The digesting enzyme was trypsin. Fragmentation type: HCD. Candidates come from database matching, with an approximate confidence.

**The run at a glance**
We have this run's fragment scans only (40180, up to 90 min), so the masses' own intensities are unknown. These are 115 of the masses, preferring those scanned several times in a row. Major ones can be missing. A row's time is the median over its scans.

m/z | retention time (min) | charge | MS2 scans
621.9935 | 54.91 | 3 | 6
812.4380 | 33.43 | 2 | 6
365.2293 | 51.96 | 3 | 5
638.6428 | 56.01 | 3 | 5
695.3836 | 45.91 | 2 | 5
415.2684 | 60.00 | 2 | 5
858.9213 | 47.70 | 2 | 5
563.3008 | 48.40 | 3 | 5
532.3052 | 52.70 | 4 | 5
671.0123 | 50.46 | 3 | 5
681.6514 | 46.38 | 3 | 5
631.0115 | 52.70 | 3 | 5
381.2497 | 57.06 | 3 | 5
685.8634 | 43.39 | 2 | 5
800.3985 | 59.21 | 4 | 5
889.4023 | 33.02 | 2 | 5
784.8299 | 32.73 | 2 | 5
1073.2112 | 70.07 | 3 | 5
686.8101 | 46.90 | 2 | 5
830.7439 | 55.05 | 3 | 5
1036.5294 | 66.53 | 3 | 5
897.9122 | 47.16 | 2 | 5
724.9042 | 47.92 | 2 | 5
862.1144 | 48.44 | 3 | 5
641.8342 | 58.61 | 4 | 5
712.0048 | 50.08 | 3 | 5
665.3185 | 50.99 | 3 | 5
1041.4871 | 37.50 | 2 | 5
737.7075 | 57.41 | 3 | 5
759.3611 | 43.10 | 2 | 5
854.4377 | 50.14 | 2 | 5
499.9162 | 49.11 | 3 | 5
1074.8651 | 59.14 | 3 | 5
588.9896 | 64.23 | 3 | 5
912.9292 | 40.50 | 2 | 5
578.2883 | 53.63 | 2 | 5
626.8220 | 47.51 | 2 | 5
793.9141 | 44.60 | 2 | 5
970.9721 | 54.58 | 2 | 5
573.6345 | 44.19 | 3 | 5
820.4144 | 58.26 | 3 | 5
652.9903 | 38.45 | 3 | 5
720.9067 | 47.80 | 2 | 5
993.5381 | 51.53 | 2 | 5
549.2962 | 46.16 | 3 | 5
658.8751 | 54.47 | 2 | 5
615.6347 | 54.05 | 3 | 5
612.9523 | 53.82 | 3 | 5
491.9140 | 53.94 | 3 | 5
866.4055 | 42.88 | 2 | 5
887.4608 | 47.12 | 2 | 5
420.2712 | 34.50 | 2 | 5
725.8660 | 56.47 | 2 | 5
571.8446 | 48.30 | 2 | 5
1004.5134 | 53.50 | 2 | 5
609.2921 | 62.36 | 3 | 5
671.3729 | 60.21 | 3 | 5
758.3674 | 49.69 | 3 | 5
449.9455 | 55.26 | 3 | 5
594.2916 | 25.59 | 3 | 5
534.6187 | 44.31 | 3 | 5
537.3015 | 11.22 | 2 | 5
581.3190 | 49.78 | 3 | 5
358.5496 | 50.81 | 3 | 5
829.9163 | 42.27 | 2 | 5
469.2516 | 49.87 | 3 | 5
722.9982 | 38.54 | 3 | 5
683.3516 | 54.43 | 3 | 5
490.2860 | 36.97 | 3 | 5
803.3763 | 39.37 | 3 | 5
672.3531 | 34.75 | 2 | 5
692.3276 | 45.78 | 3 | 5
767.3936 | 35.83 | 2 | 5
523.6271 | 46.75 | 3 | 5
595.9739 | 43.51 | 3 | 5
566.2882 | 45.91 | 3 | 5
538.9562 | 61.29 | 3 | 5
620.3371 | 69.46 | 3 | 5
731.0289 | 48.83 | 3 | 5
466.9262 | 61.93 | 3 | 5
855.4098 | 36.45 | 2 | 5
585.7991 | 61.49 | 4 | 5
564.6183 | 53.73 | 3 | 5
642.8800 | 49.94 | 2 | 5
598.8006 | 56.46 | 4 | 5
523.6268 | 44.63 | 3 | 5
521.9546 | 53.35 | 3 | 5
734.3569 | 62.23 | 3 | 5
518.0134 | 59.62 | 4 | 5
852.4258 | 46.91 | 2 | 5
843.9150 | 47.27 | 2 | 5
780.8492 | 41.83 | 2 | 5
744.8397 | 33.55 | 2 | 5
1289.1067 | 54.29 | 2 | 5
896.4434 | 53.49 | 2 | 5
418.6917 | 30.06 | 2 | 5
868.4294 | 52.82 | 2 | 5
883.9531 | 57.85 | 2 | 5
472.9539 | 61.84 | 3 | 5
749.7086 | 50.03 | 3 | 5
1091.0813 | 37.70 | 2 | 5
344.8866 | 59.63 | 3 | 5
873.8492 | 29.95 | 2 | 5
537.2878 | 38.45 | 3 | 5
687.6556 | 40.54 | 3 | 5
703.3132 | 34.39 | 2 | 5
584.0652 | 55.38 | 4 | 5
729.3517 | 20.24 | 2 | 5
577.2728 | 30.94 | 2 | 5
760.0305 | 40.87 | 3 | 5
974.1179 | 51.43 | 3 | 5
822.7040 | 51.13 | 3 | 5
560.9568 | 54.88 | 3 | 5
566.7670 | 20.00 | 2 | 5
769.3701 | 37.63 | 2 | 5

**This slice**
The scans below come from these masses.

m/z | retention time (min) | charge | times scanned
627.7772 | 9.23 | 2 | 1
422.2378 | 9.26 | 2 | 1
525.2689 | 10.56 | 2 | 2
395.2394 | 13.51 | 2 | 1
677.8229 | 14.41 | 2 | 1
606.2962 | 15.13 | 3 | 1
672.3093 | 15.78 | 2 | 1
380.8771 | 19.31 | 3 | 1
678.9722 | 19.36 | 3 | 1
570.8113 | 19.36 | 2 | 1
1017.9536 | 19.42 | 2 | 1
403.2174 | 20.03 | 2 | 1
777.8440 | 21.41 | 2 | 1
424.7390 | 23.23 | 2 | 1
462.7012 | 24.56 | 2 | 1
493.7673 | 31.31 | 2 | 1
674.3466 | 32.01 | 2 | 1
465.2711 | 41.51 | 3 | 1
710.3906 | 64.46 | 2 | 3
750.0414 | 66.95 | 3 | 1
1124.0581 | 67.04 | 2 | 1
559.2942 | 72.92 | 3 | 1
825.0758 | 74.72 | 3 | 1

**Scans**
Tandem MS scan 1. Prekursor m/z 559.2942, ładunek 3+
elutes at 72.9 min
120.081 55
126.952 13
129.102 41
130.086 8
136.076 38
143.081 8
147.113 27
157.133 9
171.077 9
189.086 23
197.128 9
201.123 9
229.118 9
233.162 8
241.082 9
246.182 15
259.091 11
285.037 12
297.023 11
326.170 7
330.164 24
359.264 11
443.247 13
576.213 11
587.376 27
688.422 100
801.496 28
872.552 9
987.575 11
Fragment matches: {"129.102": "y1-H2O", "130.086": "y1-NH3", "147.113": "y1", "171.077": "b2-H2O", "189.086": "b2", "201.123": "int. LD-CO", "229.118": "int. LD", "241.082": "int. EE-H2O", "246.182": "y2", "259.091": "int. EE", "330.164": "int. LTD", "359.264": "y3", "443.247": "int. LTDL", "576.213": "b5", "587.376": "y5", "688.422": "y6", "801.496": "y7", "872.552": "y8", "987.575": "y9"}
Peptide matches:
1. STEEELDALTDLLVK (prob. 99%)

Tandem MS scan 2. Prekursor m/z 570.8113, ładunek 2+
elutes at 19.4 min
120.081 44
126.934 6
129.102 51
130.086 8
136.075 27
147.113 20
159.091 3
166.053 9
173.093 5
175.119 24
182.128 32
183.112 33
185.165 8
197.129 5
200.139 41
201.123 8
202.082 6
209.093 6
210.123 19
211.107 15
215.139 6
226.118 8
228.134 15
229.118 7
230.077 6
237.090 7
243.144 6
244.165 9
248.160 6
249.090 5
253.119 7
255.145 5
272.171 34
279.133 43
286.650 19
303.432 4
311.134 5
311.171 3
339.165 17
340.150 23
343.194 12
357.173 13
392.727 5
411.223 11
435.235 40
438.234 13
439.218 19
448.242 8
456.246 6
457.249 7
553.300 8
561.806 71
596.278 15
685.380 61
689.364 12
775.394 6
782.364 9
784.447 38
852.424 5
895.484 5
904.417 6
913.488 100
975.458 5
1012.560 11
Fragment matches: {"136.075": "imm Y", "175.119": "y1", "200.139": "a2", "201.123": "int. VE-CO", "210.123": "b2-H2O", "211.107": "b2-NH3", "228.134": "b2", "229.118": "int. VE", "255.145": "y2-NH3", "272.171": "y2", "286.650": "y4^2", "339.165": "b3-H2O", "340.150": "b3-NH3", "343.194": "y5^2", "357.173": "b3", "392.727": "y6^2", "435.235": "y3", "438.234": "b4-H2O", "439.218": "b4-NH3", "448.242": "y7-H2O^2", "456.246": "b4", "457.249": "y7^2", "561.806": "precursor-H2O^2", "685.380": "y5", "689.364": "b6-NH3", "784.447": "y6", "852.424": "b7-NH3", "895.484": "y7-H2O", "913.488": "y7", "1012.560": "y8"}
Peptide matches:
1. QVEVIHYPR (prob. 99%)

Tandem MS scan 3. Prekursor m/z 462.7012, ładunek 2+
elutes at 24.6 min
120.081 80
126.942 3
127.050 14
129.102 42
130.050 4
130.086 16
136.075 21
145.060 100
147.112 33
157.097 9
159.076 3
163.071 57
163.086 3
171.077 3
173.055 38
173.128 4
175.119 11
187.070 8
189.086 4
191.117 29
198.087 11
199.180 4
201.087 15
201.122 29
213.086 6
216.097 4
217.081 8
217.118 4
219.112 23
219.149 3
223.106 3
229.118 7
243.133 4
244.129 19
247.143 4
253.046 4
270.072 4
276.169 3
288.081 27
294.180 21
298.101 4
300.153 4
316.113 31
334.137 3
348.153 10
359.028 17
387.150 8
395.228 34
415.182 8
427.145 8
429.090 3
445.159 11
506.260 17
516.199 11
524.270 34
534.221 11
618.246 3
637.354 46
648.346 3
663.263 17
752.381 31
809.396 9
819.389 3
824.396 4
Fragment matches: none
Peptide matches: unknown
Several fragments fit a peptide of similar m/z: DGDLETFK [z=2] - y1 147.112, b2 173.055, b3 288.081, y2 294.180, y3 395.228, y4 524.270, y5 637.354, y6 752.381

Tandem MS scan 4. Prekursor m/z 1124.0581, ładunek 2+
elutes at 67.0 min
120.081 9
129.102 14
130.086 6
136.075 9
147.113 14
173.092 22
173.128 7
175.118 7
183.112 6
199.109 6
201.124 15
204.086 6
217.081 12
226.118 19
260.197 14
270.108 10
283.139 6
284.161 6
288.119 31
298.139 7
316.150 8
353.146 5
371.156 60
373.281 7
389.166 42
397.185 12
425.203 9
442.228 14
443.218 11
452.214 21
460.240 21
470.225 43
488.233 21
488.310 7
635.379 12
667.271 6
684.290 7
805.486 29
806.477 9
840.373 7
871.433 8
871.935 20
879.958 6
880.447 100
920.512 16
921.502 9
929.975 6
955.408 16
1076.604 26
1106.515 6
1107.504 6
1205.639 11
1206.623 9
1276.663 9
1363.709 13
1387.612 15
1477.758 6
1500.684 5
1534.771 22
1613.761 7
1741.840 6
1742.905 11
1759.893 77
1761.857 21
Fragment matches: {"120.081": "imm F", "129.102": "y1-H2O", "130.086": "y1-NH3", "147.113": "y1", "173.092": "b2", "173.128": "int. TV-CO", "183.112": "int. TV-H2O", "201.124": "int. TV", "217.081": "int. DT", "226.118": "int. PQ", "260.197": "y2", "270.108": "b3-H2O", "283.139": "int. PQG", "288.119": "b3", "298.139": "int. DTV-H2O", "316.150": "int. DTV", "371.156": "b4-H2O", "373.281": "y3", "389.166": "b4", "397.185": "int. PQGN", "460.240": "a5", "470.225": "b5-H2O", "488.233": "b5", "488.310": "y4", "635.379": "y5", "805.486": "y7", "871.433": "y17-H2O^2", "871.935": "y17-NH3^2", "880.447": "y17^2", "920.512": "y8", "929.975": "y18^2", "1076.604": "y10", "1205.639": "y11", "1276.663": "y12", "1363.709": "y13", "1477.758": "y14", "1534.771": "y15", "1759.893": "y17"}
Peptide matches:
1. TADTVPQGNSAEGVDGIFDIIK (prob. 99%)

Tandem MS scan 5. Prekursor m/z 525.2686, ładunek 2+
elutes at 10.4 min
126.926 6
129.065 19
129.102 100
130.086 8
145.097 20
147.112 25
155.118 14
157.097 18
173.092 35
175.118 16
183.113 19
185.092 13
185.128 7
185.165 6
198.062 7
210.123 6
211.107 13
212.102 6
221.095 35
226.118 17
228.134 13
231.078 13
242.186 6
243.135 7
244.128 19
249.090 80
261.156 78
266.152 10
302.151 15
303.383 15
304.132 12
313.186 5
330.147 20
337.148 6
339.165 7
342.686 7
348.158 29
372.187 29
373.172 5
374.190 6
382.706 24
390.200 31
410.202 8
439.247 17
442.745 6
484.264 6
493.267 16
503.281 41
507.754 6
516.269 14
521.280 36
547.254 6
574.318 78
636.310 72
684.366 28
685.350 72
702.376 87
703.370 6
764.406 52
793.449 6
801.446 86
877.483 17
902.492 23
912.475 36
Fragment matches: {"129.102": "y1-H2O", "130.086": "y1-NH3", "147.112": "y1", "185.092": "b2-CH4SO", "185.128": "int. AL", "221.095": "a2", "228.134": "int. VQ", "231.078": "b2-H2O", "243.135": "int. LE", "244.128": "y2-NH3", "249.090": "b2", "261.156": "y2", "313.186": "int. QAL", "330.147": "b3-H2O", "342.686": "y6-H2O^2", "348.158": "b3", "372.187": "y3-H2O", "373.172": "y3-NH3", "390.200": "y3", "442.745": "y8-H2O^2", "493.267": "precursor-CH4SO^2", "503.281": "y4", "547.254": "b5", "574.318": "y5", "684.366": "y6-H2O", "685.350": "y6-NH3", "702.376": "y6", "801.446": "y7", "902.492": "y8"}
Peptide matches:
1. M[Oxidation]TVQALENK (prob. 99%)

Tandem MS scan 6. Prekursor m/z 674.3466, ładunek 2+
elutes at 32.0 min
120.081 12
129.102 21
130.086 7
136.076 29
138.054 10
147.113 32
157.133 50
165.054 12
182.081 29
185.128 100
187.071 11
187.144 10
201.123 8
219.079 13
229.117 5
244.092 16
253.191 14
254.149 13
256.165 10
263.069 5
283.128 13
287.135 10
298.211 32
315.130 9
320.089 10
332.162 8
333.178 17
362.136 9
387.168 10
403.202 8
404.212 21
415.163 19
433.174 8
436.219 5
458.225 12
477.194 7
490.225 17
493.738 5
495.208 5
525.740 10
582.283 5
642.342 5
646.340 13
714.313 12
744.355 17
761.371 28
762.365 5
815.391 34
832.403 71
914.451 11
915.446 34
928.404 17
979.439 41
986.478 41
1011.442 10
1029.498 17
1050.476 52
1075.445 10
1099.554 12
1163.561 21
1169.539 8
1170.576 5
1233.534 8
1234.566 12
Fragment matches: {"129.102": "y1-H2O", "130.086": "y1-NH3", "147.113": "y1", "157.133": "a2", "185.128": "b2", "187.071": "int. AD", "219.079": "int. AM[Oxidation]", "256.165": "int. ALA", "298.211": "b3", "332.162": "int. LAM[Oxidation]", "333.178": "y3", "403.202": "int. ALAM[Oxidation]", "404.212": "y4", "458.225": "y9-CH4SO^2", "490.225": "y9^2", "525.740": "y10^2", "582.283": "y11^2", "642.342": "precursor-CH4SO^2", "646.340": "y6", "761.371": "y7", "832.403": "y8", "915.446": "y9-CH4SO", "979.439": "y9", "986.478": "y10-CH4SO", "1050.476": "y10", "1163.561": "y11"}
Peptide matches:
1. IALAM[Oxidation]ADEIAGEK (prob. 99%)

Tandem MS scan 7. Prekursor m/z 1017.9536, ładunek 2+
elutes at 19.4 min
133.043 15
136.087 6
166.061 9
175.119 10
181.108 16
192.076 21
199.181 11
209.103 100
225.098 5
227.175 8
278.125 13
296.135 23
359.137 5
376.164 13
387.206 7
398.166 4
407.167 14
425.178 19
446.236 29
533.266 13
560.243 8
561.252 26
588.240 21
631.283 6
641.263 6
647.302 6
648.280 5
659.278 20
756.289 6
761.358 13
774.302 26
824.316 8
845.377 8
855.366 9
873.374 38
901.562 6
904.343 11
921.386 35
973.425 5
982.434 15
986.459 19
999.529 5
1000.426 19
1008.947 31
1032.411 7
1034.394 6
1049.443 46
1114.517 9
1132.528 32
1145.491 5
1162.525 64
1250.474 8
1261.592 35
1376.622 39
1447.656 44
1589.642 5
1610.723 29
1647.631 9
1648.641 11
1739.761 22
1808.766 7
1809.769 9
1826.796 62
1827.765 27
Fragment matches: {"133.043": "imm C(cam)", "175.119": "y1", "181.108": "a2", "209.103": "b2", "225.098": "int. HS", "278.125": "b3-H2O", "296.135": "b3", "407.167": "b4-H2O", "425.178": "b4", "446.236": "y4", "533.266": "y5", "560.243": "a5", "588.240": "b5", "631.283": "a6", "641.263": "b6-H2O", "659.278": "b6", "756.289": "b7-H2O", "761.358": "y7", "774.302": "b7", "845.377": "a8", "855.366": "b8-H2O", "873.374": "b8", "921.386": "y8", "973.425": "y17-H2O^2", "982.434": "y17^2", "986.459": "b9", "1008.947": "precursor-H2O^2", "1032.411": "y9-NH3", "1049.443": "y9", "1114.517": "b10", "1145.491": "y10-NH3", "1162.525": "y10", "1261.592": "y11", "1376.622": "y12", "1447.656": "y13", "1610.723": "y14", "1739.761": "y15", "1809.769": "y16-NH3", "1826.796": "y16"}
Peptide matches:
1. AHSEYADVLQC[Carbamidomethyl]NNSPSSR (prob. 99%)

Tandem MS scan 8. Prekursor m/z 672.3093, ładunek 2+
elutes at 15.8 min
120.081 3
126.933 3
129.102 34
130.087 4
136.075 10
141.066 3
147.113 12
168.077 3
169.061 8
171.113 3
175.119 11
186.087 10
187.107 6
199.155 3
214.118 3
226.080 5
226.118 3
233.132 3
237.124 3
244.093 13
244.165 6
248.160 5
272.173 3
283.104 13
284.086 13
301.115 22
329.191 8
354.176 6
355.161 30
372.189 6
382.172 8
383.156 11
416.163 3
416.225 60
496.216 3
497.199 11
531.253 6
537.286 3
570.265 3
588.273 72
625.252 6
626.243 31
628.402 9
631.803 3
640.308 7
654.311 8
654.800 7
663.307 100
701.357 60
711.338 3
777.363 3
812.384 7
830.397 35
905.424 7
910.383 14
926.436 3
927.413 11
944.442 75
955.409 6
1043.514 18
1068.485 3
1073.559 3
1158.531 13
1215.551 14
Fragment matches: {"168.077": "b2-H2O", "169.061": "b2-NH3", "171.113": "int. LG", "175.119": "y1", "186.087": "b2", "214.118": "int. VN", "226.080": "int. NE-H2O", "244.093": "int. NE", "272.173": "y2", "283.104": "b3-H2O", "284.086": "b3-NH3", "301.115": "b3", "329.191": "y3", "382.172": "b4-H2O", "383.156": "b4-NH3", "416.225": "y4", "496.216": "b5-H2O", "497.199": "b5-NH3", "531.253": "y5", "570.265": "y6-H2O", "588.273": "y6", "625.252": "b6-H2O", "626.243": "b6-NH3", "663.307": "precursor-H2O^2", "701.357": "y7", "812.384": "y8-H2O", "830.397": "y8", "910.383": "b9-H2O", "926.436": "y9-H2O", "927.413": "y9-NH3", "944.442": "y9", "1043.514": "y10", "1158.531": "y11", "1215.551": "y12"}
Peptide matches:
1. QGDVNELGDSGPR (prob. 90%)

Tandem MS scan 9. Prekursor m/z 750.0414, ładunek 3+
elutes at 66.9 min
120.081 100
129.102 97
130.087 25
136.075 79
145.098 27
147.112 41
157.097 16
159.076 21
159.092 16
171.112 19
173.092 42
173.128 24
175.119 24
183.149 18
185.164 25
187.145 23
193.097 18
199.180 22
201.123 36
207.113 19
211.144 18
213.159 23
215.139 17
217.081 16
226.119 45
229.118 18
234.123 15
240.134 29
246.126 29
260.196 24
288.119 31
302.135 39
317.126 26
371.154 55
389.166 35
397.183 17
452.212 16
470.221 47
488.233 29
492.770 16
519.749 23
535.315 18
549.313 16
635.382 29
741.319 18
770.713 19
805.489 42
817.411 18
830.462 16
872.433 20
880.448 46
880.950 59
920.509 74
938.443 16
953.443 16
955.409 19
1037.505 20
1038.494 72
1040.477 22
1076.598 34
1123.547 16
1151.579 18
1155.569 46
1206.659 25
Fragment matches: {"120.081": "imm F", "129.102": "y1-H2O", "130.087": "y1-NH3", "145.098": "a2", "147.112": "y1", "173.092": "b2", "187.145": "y3^2", "260.196": "y2", "288.119": "b3", "371.154": "b4-H2O", "389.166": "b4", "397.183": "int. PQGN", "470.221": "b5-H2O", "488.233": "b5", "635.382": "y5", "805.489": "y7", "880.448": "y17^2", "880.950": "y17^2 M+1", "920.509": "y8", "953.443": "b10-H2O", "1076.598": "y10"}
Peptide matches:
1. TADTVPQGNSAEGVDGIFDIIK with an M+1 precursor (prob. 85%)

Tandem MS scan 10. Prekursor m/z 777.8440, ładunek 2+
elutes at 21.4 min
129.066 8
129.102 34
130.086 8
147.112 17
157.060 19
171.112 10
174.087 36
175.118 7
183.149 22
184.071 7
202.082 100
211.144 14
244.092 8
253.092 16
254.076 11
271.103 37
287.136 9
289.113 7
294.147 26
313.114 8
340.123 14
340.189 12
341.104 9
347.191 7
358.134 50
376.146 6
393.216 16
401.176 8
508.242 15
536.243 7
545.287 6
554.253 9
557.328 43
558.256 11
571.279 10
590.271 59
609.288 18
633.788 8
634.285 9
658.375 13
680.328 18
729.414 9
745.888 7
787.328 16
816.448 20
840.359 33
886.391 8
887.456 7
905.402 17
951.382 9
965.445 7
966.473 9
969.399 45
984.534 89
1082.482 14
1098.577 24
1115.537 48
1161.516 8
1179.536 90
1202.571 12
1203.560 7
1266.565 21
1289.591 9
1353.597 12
Fragment matches: {"129.102": "y1-H2O", "130.086": "y1-NH3", "147.112": "y1", "174.087": "a2", "183.149": "int. PI-CO", "184.071": "b2-H2O", "202.082": "b2", "211.144": "int. PI", "271.103": "b3-H2O", "289.113": "b3", "294.147": "y2", "340.189": "int. PIE", "358.134": "b4-H2O", "376.146": "b4", "393.216": "y3", "508.242": "y4", "590.271": "y10^2", "609.288": "y5", "633.788": "y11^2", "634.285": "y11^2 M+1", "680.328": "y6", "840.359": "y7", "905.402": "y8-CH4SO", "951.382": "y8-H2O", "969.399": "y8", "1082.482": "y9", "1115.537": "y10-CH4SO", "1161.516": "y10-H2O", "1179.536": "y10", "1202.571": "y11-CH4SO", "1266.565": "y11", "1353.597": "y12"}
Peptide matches:
1. NSSSPIEC[Carbamidomethyl]ATDVM[Oxidation]K (prob. 99%)
Apparently also in the isolation window: VATGQNPASATPLAEK [z=2] - b2 171.112, y3 347.191, y5 557.328, b6 571.279, y6 658.375, y7 729.414, y8 816.448, y10 984.534, y11 1098.577

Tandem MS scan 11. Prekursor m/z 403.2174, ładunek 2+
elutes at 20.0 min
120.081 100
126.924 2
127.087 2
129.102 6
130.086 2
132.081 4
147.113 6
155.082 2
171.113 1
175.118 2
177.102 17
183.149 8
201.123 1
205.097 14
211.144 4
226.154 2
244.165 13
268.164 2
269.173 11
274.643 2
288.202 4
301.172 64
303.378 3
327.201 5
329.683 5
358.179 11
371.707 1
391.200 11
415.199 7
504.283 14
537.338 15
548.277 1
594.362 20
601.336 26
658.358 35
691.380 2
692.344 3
Fragment matches: {"120.081": "imm F", "127.087": "int. GP-CO", "129.102": "y1-H2O", "130.086": "y1-NH3", "147.113": "y1", "155.082": "int. GP", "177.102": "a2", "183.149": "int. PI-CO", "205.097": "b2", "211.144": "int. PI", "226.154": "y2-H2O", "244.165": "y2", "268.164": "int. GPI", "269.173": "y5-CH4SO^2", "301.172": "y5^2", "327.201": "y3-CH4SO", "329.683": "y6^2", "358.179": "int. PIM[Oxidation]", "391.200": "y3", "415.199": "int. GPIM[Oxidation]", "504.283": "y4", "537.338": "y5-CH4SO", "594.362": "y6-CH4SO", "601.336": "y5", "658.358": "y6"}
Peptide matches:
1. FGPIM[Oxidation]PK (prob. 99%)

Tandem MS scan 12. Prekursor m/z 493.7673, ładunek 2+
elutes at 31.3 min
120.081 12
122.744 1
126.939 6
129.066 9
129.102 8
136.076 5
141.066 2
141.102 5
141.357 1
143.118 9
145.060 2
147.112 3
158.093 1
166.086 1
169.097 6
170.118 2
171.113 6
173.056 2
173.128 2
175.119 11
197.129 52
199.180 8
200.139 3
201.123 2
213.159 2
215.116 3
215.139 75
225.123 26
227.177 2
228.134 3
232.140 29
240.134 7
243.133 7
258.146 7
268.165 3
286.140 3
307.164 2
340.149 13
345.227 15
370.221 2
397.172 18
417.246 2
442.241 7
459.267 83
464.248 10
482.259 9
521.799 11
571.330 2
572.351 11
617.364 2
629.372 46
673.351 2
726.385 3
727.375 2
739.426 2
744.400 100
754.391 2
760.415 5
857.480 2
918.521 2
Fragment matches: {"143.118": "int. GI-CO", "145.060": "int. DG-CO", "158.093": "y1-NH3", "171.113": "int. GI", "173.056": "int. DG", "175.119": "y1", "200.139": "int. IN-CO", "215.116": "y2-NH3", "215.139": "a2", "225.123": "b2-H2O", "228.134": "int. IN", "232.140": "y2", "243.133": "b2", "286.140": "int. IDG", "340.149": "b3-H2O", "345.227": "y3", "397.172": "b4-H2O", "442.241": "y4-NH3", "459.267": "y4", "572.351": "y5", "629.372": "y6", "726.385": "y7-H2O", "727.375": "y7-NH3", "744.400": "y7", "857.480": "y8"}
Peptide matches:
1. EIDGINIGR (prob. 99%)

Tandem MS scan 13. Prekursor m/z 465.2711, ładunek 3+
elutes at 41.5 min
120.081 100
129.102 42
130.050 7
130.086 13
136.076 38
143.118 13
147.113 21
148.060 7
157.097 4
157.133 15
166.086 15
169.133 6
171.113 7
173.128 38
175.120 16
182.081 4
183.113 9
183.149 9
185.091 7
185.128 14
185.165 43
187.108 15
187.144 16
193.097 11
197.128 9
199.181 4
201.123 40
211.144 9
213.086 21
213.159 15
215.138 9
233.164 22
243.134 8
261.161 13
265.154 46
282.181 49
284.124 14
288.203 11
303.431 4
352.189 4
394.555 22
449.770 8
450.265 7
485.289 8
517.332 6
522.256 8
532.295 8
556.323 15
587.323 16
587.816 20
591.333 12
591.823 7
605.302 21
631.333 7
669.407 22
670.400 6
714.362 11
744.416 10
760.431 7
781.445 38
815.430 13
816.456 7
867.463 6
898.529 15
Fragment matches: {"129.102": "y1-H2O", "130.086": "y1-NH3", "147.113": "y1", "185.165": "a2", "213.159": "b2", "394.555": "y11^3", "449.770": "y8^2", "485.289": "y9^2", "517.332": "y4", "591.333": "y11^2", "898.529": "y8"}
Peptide matches:
1. IVPDAPNGIKLEK (prob. 90%)

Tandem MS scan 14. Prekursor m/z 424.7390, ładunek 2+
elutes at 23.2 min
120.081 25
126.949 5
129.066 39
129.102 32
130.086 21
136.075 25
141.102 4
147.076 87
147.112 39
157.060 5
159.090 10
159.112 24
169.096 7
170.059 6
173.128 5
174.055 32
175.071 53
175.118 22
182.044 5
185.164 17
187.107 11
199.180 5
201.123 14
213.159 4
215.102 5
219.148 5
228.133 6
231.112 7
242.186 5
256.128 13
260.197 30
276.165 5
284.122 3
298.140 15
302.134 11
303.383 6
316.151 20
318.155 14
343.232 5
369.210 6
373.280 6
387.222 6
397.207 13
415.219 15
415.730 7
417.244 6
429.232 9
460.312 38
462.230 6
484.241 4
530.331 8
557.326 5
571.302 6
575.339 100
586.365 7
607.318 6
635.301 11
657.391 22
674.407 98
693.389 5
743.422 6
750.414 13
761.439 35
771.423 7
Fragment matches: {"129.102": "y1-H2O", "130.086": "y1-NH3", "147.076": "a2", "147.112": "y1", "157.060": "b2-H2O", "159.112": "int. SV-CO", "169.096": "int. SV-H2O", "173.128": "int. SL-CO", "175.071": "b2", "187.107": "int. SV", "201.123": "int. SL", "215.102": "int. VD", "242.186": "y2-H2O", "256.128": "b3-H2O", "260.197": "y2", "284.122": "int. SVD-H2O", "298.140": "int. DSL-H2O", "302.134": "int. SVD", "316.151": "int. DSL", "373.280": "y3", "415.219": "int. VDSL", "415.730": "precursor-H2O^2", "429.232": "int. DSLI", "460.312": "y4", "557.326": "y5-H2O", "575.339": "y5", "674.407": "y6", "743.422": "y7-H2O", "761.439": "y7"}
Peptide matches:
1. SSVDSLIK (prob. 99%)
Apparently also in the isolation window: VGYIIER [z=2] - y1 175.118, y3 417.244, y4 530.331, y5 693.389, y6 750.414

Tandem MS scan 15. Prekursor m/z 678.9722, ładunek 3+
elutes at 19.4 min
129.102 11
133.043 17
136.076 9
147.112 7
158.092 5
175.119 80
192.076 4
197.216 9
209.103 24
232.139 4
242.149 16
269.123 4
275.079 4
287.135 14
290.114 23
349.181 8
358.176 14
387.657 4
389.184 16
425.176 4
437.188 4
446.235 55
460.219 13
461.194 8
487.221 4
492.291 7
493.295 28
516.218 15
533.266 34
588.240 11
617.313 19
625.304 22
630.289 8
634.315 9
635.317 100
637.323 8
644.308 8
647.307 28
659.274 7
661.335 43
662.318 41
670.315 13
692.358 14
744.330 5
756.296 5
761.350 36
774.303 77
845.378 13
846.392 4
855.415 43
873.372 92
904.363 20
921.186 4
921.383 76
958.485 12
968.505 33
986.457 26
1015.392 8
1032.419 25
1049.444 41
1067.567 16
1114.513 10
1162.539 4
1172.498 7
Same neutral mass as scan 7, in a different charge state and at about the same time. The peaks in common include that scan's b9, b10, y1, y4, y5, y7, y8 and y9.
Fragment matches: {"133.043": "imm C(cam)", "136.076": "imm Y", "158.092": "y1-NH3", "175.119": "y1", "209.103": "b2", "242.149": "int. LQ", "275.079": "int. C[Carbamidomethyl]N", "349.181": "y3", "387.657": "b7^2", "425.176": "b4", "437.188": "b8^2", "446.235": "y4", "461.194": "y8^2", "516.218": "y9-H2O^2", "533.266": "y5", "588.240": "b5", "630.289": "y6-NH3", "647.307": "y6", "659.274": "b6", "744.330": "y7-NH3", "756.296": "b7-H2O", "761.350": "y7", "774.303": "b7", "845.378": "a8", "873.372": "b8", "904.363": "y8-NH3", "921.383": "y8", "986.457": "b9", "1032.419": "y9-NH3", "1049.444": "y9", "1114.513": "b10"}
Peptide matches:
1. AHSEYADVLQC[Carbamidomethyl]NNSPSSR (prob. 99%)
Apparently also in the isolation window: AAM[Oxidation]VLYSNSASVK [z=2] - y1 147.112, b3 290.114, b4 389.184, y7 692.358, y8 855.415, y9 968.505, y10 1067.567

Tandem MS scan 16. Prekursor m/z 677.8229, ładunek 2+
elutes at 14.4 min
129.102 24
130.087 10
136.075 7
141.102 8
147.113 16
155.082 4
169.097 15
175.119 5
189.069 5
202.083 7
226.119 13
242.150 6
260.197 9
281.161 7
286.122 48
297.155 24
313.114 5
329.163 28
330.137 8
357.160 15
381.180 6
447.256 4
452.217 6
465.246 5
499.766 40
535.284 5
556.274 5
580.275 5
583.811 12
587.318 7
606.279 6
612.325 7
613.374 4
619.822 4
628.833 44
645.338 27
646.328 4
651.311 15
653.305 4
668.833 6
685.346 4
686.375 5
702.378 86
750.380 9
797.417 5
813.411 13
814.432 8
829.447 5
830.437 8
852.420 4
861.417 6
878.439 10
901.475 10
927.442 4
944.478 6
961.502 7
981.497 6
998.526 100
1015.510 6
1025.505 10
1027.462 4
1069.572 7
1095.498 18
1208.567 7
Fragment matches: {"129.102": "y1-H2O", "130.087": "y1-NH3", "147.113": "y1", "202.083": "b2", "313.114": "b3-NH3", "330.137": "b3", "381.180": "y3", "452.217": "y4", "580.275": "y5", "587.318": "y6-CH4SO", "651.311": "y6", "750.380": "y7", "861.417": "y8-NH3", "878.439": "y8", "1025.505": "y9"}
Peptide matches:
1. SNQFQVAQASM[Oxidation]K (prob. 90%)

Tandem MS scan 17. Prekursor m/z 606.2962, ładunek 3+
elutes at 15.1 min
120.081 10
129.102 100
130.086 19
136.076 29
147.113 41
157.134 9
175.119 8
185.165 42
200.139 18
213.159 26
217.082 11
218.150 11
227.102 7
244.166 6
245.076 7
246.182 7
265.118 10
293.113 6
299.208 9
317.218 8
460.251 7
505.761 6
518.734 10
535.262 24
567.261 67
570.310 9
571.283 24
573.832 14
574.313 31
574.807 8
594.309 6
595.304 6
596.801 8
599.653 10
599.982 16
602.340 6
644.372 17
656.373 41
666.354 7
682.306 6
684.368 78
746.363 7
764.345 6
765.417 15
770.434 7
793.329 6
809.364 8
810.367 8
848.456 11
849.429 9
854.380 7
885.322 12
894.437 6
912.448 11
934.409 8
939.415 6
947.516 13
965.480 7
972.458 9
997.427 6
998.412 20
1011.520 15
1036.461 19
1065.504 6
Fragment matches: {"129.102": "y1-H2O", "130.086": "y1-NH3", "147.113": "y1", "218.150": "y2", "518.734": "y9^2", "535.262": "y10-CH4SO^2", "567.261": "y10^2", "571.283": "b5", "656.373": "a6", "666.354": "b6-H2O", "682.306": "y6", "684.368": "b6", "810.367": "y7", "939.415": "y8", "972.458": "y9-CH4SO", "1036.461": "y9"}
Peptide matches:
1. EREVGIPPEQSM[Oxidation]ETAK (prob. 99%)
Apparently also in the isolation window: AKVM[Oxidation]AVYDAVK [z=2] - b2 200.139, y2 246.182, b3 299.208, y3 317.218, y7 765.417, b8 894.437, y8 912.448, b9 965.480, y9 1011.520

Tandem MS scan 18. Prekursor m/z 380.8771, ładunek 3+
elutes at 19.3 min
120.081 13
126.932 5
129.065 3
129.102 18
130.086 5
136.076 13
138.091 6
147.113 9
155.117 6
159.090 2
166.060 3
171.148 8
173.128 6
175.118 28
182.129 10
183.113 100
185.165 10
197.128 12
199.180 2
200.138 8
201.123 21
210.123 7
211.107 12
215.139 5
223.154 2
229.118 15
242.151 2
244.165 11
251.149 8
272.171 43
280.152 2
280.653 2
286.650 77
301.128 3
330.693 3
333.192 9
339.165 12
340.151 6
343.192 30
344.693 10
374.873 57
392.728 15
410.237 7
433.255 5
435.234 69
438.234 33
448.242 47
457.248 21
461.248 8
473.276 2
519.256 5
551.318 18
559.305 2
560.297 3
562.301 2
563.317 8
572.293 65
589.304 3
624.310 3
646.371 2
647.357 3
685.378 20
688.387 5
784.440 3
Same neutral mass as scan 2, in a different charge state and at about the same time. The peaks in common include that scan's y2, y3, y4^2, y5, y5^2, y6, y6^2 and y7^2.
Fragment matches: {"136.076": "imm Y", "175.118": "y1", "200.138": "a2", "201.123": "int. VE-CO", "210.123": "b2-H2O", "211.107": "b2-NH3", "223.154": "int. IH-CO", "229.118": "int. VE", "251.149": "int. IH", "272.171": "y2", "286.650": "y4^2", "301.128": "int. HY", "339.165": "b3-H2O", "340.151": "b3-NH3", "343.192": "y5^2", "344.693": "b6-H2O^2", "374.873": "precursor-H2O^3", "392.728": "y6^2", "435.234": "y3", "438.234": "b4-H2O", "448.242": "y7-H2O^2", "457.248": "y7^2", "551.318": "b5-H2O", "572.293": "y4", "685.378": "y5", "784.440": "y6"}
Peptide matches:
1. QVEVIHYPR (prob. 99%)

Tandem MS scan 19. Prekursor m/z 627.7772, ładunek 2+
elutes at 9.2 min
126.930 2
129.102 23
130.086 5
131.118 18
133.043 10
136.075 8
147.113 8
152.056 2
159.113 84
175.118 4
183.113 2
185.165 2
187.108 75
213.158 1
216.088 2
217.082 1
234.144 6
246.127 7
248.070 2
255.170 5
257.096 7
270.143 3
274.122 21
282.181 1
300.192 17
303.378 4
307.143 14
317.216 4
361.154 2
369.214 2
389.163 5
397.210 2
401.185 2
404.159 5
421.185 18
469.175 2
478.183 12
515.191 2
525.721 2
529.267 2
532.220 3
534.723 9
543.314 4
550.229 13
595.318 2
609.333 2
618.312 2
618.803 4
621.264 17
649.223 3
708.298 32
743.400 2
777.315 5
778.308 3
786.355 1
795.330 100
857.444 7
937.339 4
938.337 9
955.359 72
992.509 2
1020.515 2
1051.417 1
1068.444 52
Fragment matches: none
Peptide matches: unassigned

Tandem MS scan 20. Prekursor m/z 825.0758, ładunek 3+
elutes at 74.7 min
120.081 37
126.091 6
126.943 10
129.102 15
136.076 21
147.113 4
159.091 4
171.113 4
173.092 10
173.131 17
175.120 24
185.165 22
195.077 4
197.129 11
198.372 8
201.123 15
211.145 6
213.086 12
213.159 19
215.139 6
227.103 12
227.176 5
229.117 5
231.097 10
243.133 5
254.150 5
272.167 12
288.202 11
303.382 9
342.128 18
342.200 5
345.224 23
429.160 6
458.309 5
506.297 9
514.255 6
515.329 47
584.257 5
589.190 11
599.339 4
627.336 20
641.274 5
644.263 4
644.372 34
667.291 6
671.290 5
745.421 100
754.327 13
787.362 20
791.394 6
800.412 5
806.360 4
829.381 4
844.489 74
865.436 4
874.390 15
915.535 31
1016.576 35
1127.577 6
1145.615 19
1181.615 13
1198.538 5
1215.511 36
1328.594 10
Fragment matches: {"171.113": "int. GI", "173.092": "int. TA", "175.120": "y1", "185.165": "a2", "201.123": "int. VT", "213.086": "int. ET-H2O", "213.159": "b2", "215.139": "int. IE-CO", "227.103": "int. PE", "229.117": "int. VE", "231.097": "int. ET", "243.133": "int. IE", "288.202": "y2", "342.128": "int. PED", "342.200": "b3", "345.224": "y3", "429.160": "int. SPED", "458.309": "y4", "514.255": "b5", "515.329": "y5", "584.257": "int. PEDIE", "599.339": "a6", "627.336": "b6", "644.372": "y6", "745.421": "y7", "787.362": "b7", "791.394": "y15-H2O^2", "800.412": "y15^2", "844.489": "y8", "874.390": "b8", "915.535": "y9", "1016.576": "y10", "1145.615": "y11", "1215.511": "b11", "1328.594": "b12"}
Peptide matches:
1. LVEDGIC[Carbamidomethyl]SPEDIETAVTEGLGLR (prob. 99%)

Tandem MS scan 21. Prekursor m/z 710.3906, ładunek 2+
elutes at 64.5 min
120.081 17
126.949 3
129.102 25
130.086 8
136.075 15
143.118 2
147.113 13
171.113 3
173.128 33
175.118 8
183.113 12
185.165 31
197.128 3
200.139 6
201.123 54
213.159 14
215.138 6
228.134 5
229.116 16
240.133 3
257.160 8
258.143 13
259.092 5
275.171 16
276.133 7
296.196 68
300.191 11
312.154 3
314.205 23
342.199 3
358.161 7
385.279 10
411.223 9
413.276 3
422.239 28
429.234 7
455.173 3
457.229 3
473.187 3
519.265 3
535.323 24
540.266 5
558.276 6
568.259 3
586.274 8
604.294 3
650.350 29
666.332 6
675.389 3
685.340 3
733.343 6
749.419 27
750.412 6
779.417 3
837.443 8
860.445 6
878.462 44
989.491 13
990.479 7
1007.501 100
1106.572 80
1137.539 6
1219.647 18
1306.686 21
Fragment matches: {"120.081": "imm F", "129.102": "y1-H2O", "130.086": "y1-NH3", "147.113": "y1", "173.128": "a2", "183.113": "b2-H2O", "185.165": "int. IV-CO", "201.123": "b2", "213.159": "int. IV", "229.116": "int. VE", "257.160": "y2-H2O", "258.143": "y2-NH3", "259.092": "int. EE", "275.171": "y2", "276.133": "int. FQ", "296.196": "b3-H2O", "300.191": "int. SIV", "314.205": "b3", "342.199": "int. IVE", "358.161": "int. VEE", "385.279": "a4", "413.276": "b4", "422.239": "y3", "429.234": "int. SIVE", "457.229": "int. VEEV", "473.187": "int. EEVD", "535.323": "y4", "650.350": "y5", "749.419": "y6", "860.445": "y7-H2O", "878.462": "y7", "989.491": "y8-H2O", "990.479": "y8-NH3", "1007.501": "y8", "1106.572": "y9", "1219.647": "y10", "1306.686": "y11"}
Peptide matches:
1. ISIVEEVDLFQK (prob. 99%)

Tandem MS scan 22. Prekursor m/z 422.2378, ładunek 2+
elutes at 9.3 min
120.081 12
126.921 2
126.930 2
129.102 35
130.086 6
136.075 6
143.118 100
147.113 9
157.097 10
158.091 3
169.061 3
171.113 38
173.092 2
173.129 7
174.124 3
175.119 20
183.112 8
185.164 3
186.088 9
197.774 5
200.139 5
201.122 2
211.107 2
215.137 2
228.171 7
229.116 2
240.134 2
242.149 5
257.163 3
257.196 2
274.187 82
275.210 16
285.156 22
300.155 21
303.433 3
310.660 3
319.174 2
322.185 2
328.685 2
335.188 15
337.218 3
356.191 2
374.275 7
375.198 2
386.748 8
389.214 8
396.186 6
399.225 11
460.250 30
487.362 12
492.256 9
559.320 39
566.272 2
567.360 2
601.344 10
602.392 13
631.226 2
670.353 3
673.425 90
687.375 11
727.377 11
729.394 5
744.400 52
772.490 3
Fragment matches: {"129.102": "a2", "143.118": "int. VA-CO", "157.097": "b2", "158.091": "y1-NH3", "171.113": "int. VA", "175.119": "y1", "186.088": "int. GQ", "257.163": "a3", "274.187": "y2", "285.156": "b3", "335.188": "y6-H2O^2", "356.191": "int. GQVA", "389.214": "y3", "460.250": "y4", "559.320": "y5", "670.353": "y6-NH3", "687.375": "y6", "727.377": "y7-NH3", "744.400": "y7"}
Peptide matches:
1. VGQVADVR (prob. 99%)

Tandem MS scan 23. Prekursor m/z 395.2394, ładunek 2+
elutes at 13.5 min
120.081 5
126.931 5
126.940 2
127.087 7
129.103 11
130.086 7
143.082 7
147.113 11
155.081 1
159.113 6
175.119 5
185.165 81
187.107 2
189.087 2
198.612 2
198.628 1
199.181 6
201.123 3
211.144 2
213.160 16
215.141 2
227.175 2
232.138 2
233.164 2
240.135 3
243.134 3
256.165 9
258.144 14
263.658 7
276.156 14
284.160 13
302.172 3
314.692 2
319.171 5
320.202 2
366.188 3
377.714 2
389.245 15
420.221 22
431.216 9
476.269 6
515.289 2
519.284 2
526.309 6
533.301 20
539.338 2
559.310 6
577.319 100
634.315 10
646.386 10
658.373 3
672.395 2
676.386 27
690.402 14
Fragment matches: {"129.103": "y1-H2O", "130.086": "y1-NH3", "147.113": "y1", "185.165": "a2", "189.087": "int. TS", "201.123": "int. VT", "213.160": "b2", "215.141": "int. LE-CO", "243.134": "int. LE", "258.144": "y2-H2O", "276.156": "y2", "284.160": "int. TSL-H2O", "302.172": "int. TSL", "389.245": "y3", "431.216": "int. TSLE", "476.269": "y4", "559.310": "y5-H2O", "577.319": "y5", "658.373": "y6-H2O", "676.386": "y6"}
Peptide matches:
1. IVTSLEK (prob. 95%)

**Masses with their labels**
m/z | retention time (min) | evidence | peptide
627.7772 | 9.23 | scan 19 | no label
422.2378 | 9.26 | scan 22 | VGQVADVR
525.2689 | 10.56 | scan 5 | M[Oxidation]TVQALENK
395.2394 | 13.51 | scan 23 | IVTSLEK
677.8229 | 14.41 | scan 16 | SNQFQVAQASM[Oxidation]K
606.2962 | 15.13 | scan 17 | EREVGIPPEQSM[Oxidation]ETAK
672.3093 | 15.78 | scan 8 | QGDVNELGDSGPR
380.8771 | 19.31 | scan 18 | QVEVIHYPR
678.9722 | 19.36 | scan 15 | AHSEYADVLQC[Carbamidomethyl]NNSPSSR
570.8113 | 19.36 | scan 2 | QVEVIHYPR
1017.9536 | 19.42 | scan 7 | AHSEYADVLQC[Carbamidomethyl]NNSPSSR
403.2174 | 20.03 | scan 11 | FGPIM[Oxidation]PK
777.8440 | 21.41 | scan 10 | NSSSPIEC[Carbamidomethyl]ATDVM[Oxidation]K
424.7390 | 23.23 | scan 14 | SSVDSLIK
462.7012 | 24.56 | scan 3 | no label
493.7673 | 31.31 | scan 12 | EIDGINIGR
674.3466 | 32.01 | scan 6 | IALAM[Oxidation]ADEIAGEK
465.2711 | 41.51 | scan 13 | IVPDAPNGIKLEK
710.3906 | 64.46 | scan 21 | ISIVEEVDLFQK
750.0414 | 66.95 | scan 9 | TADTVPQGNSAEGVDGIFDIIK with an M+1 precursor
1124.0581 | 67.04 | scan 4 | TADTVPQGNSAEGVDGIFDIIK
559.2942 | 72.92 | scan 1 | STEEELDALTDLLVK
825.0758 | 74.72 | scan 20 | LVEDGIC[Carbamidomethyl]SPEDIETAVTEGLGLR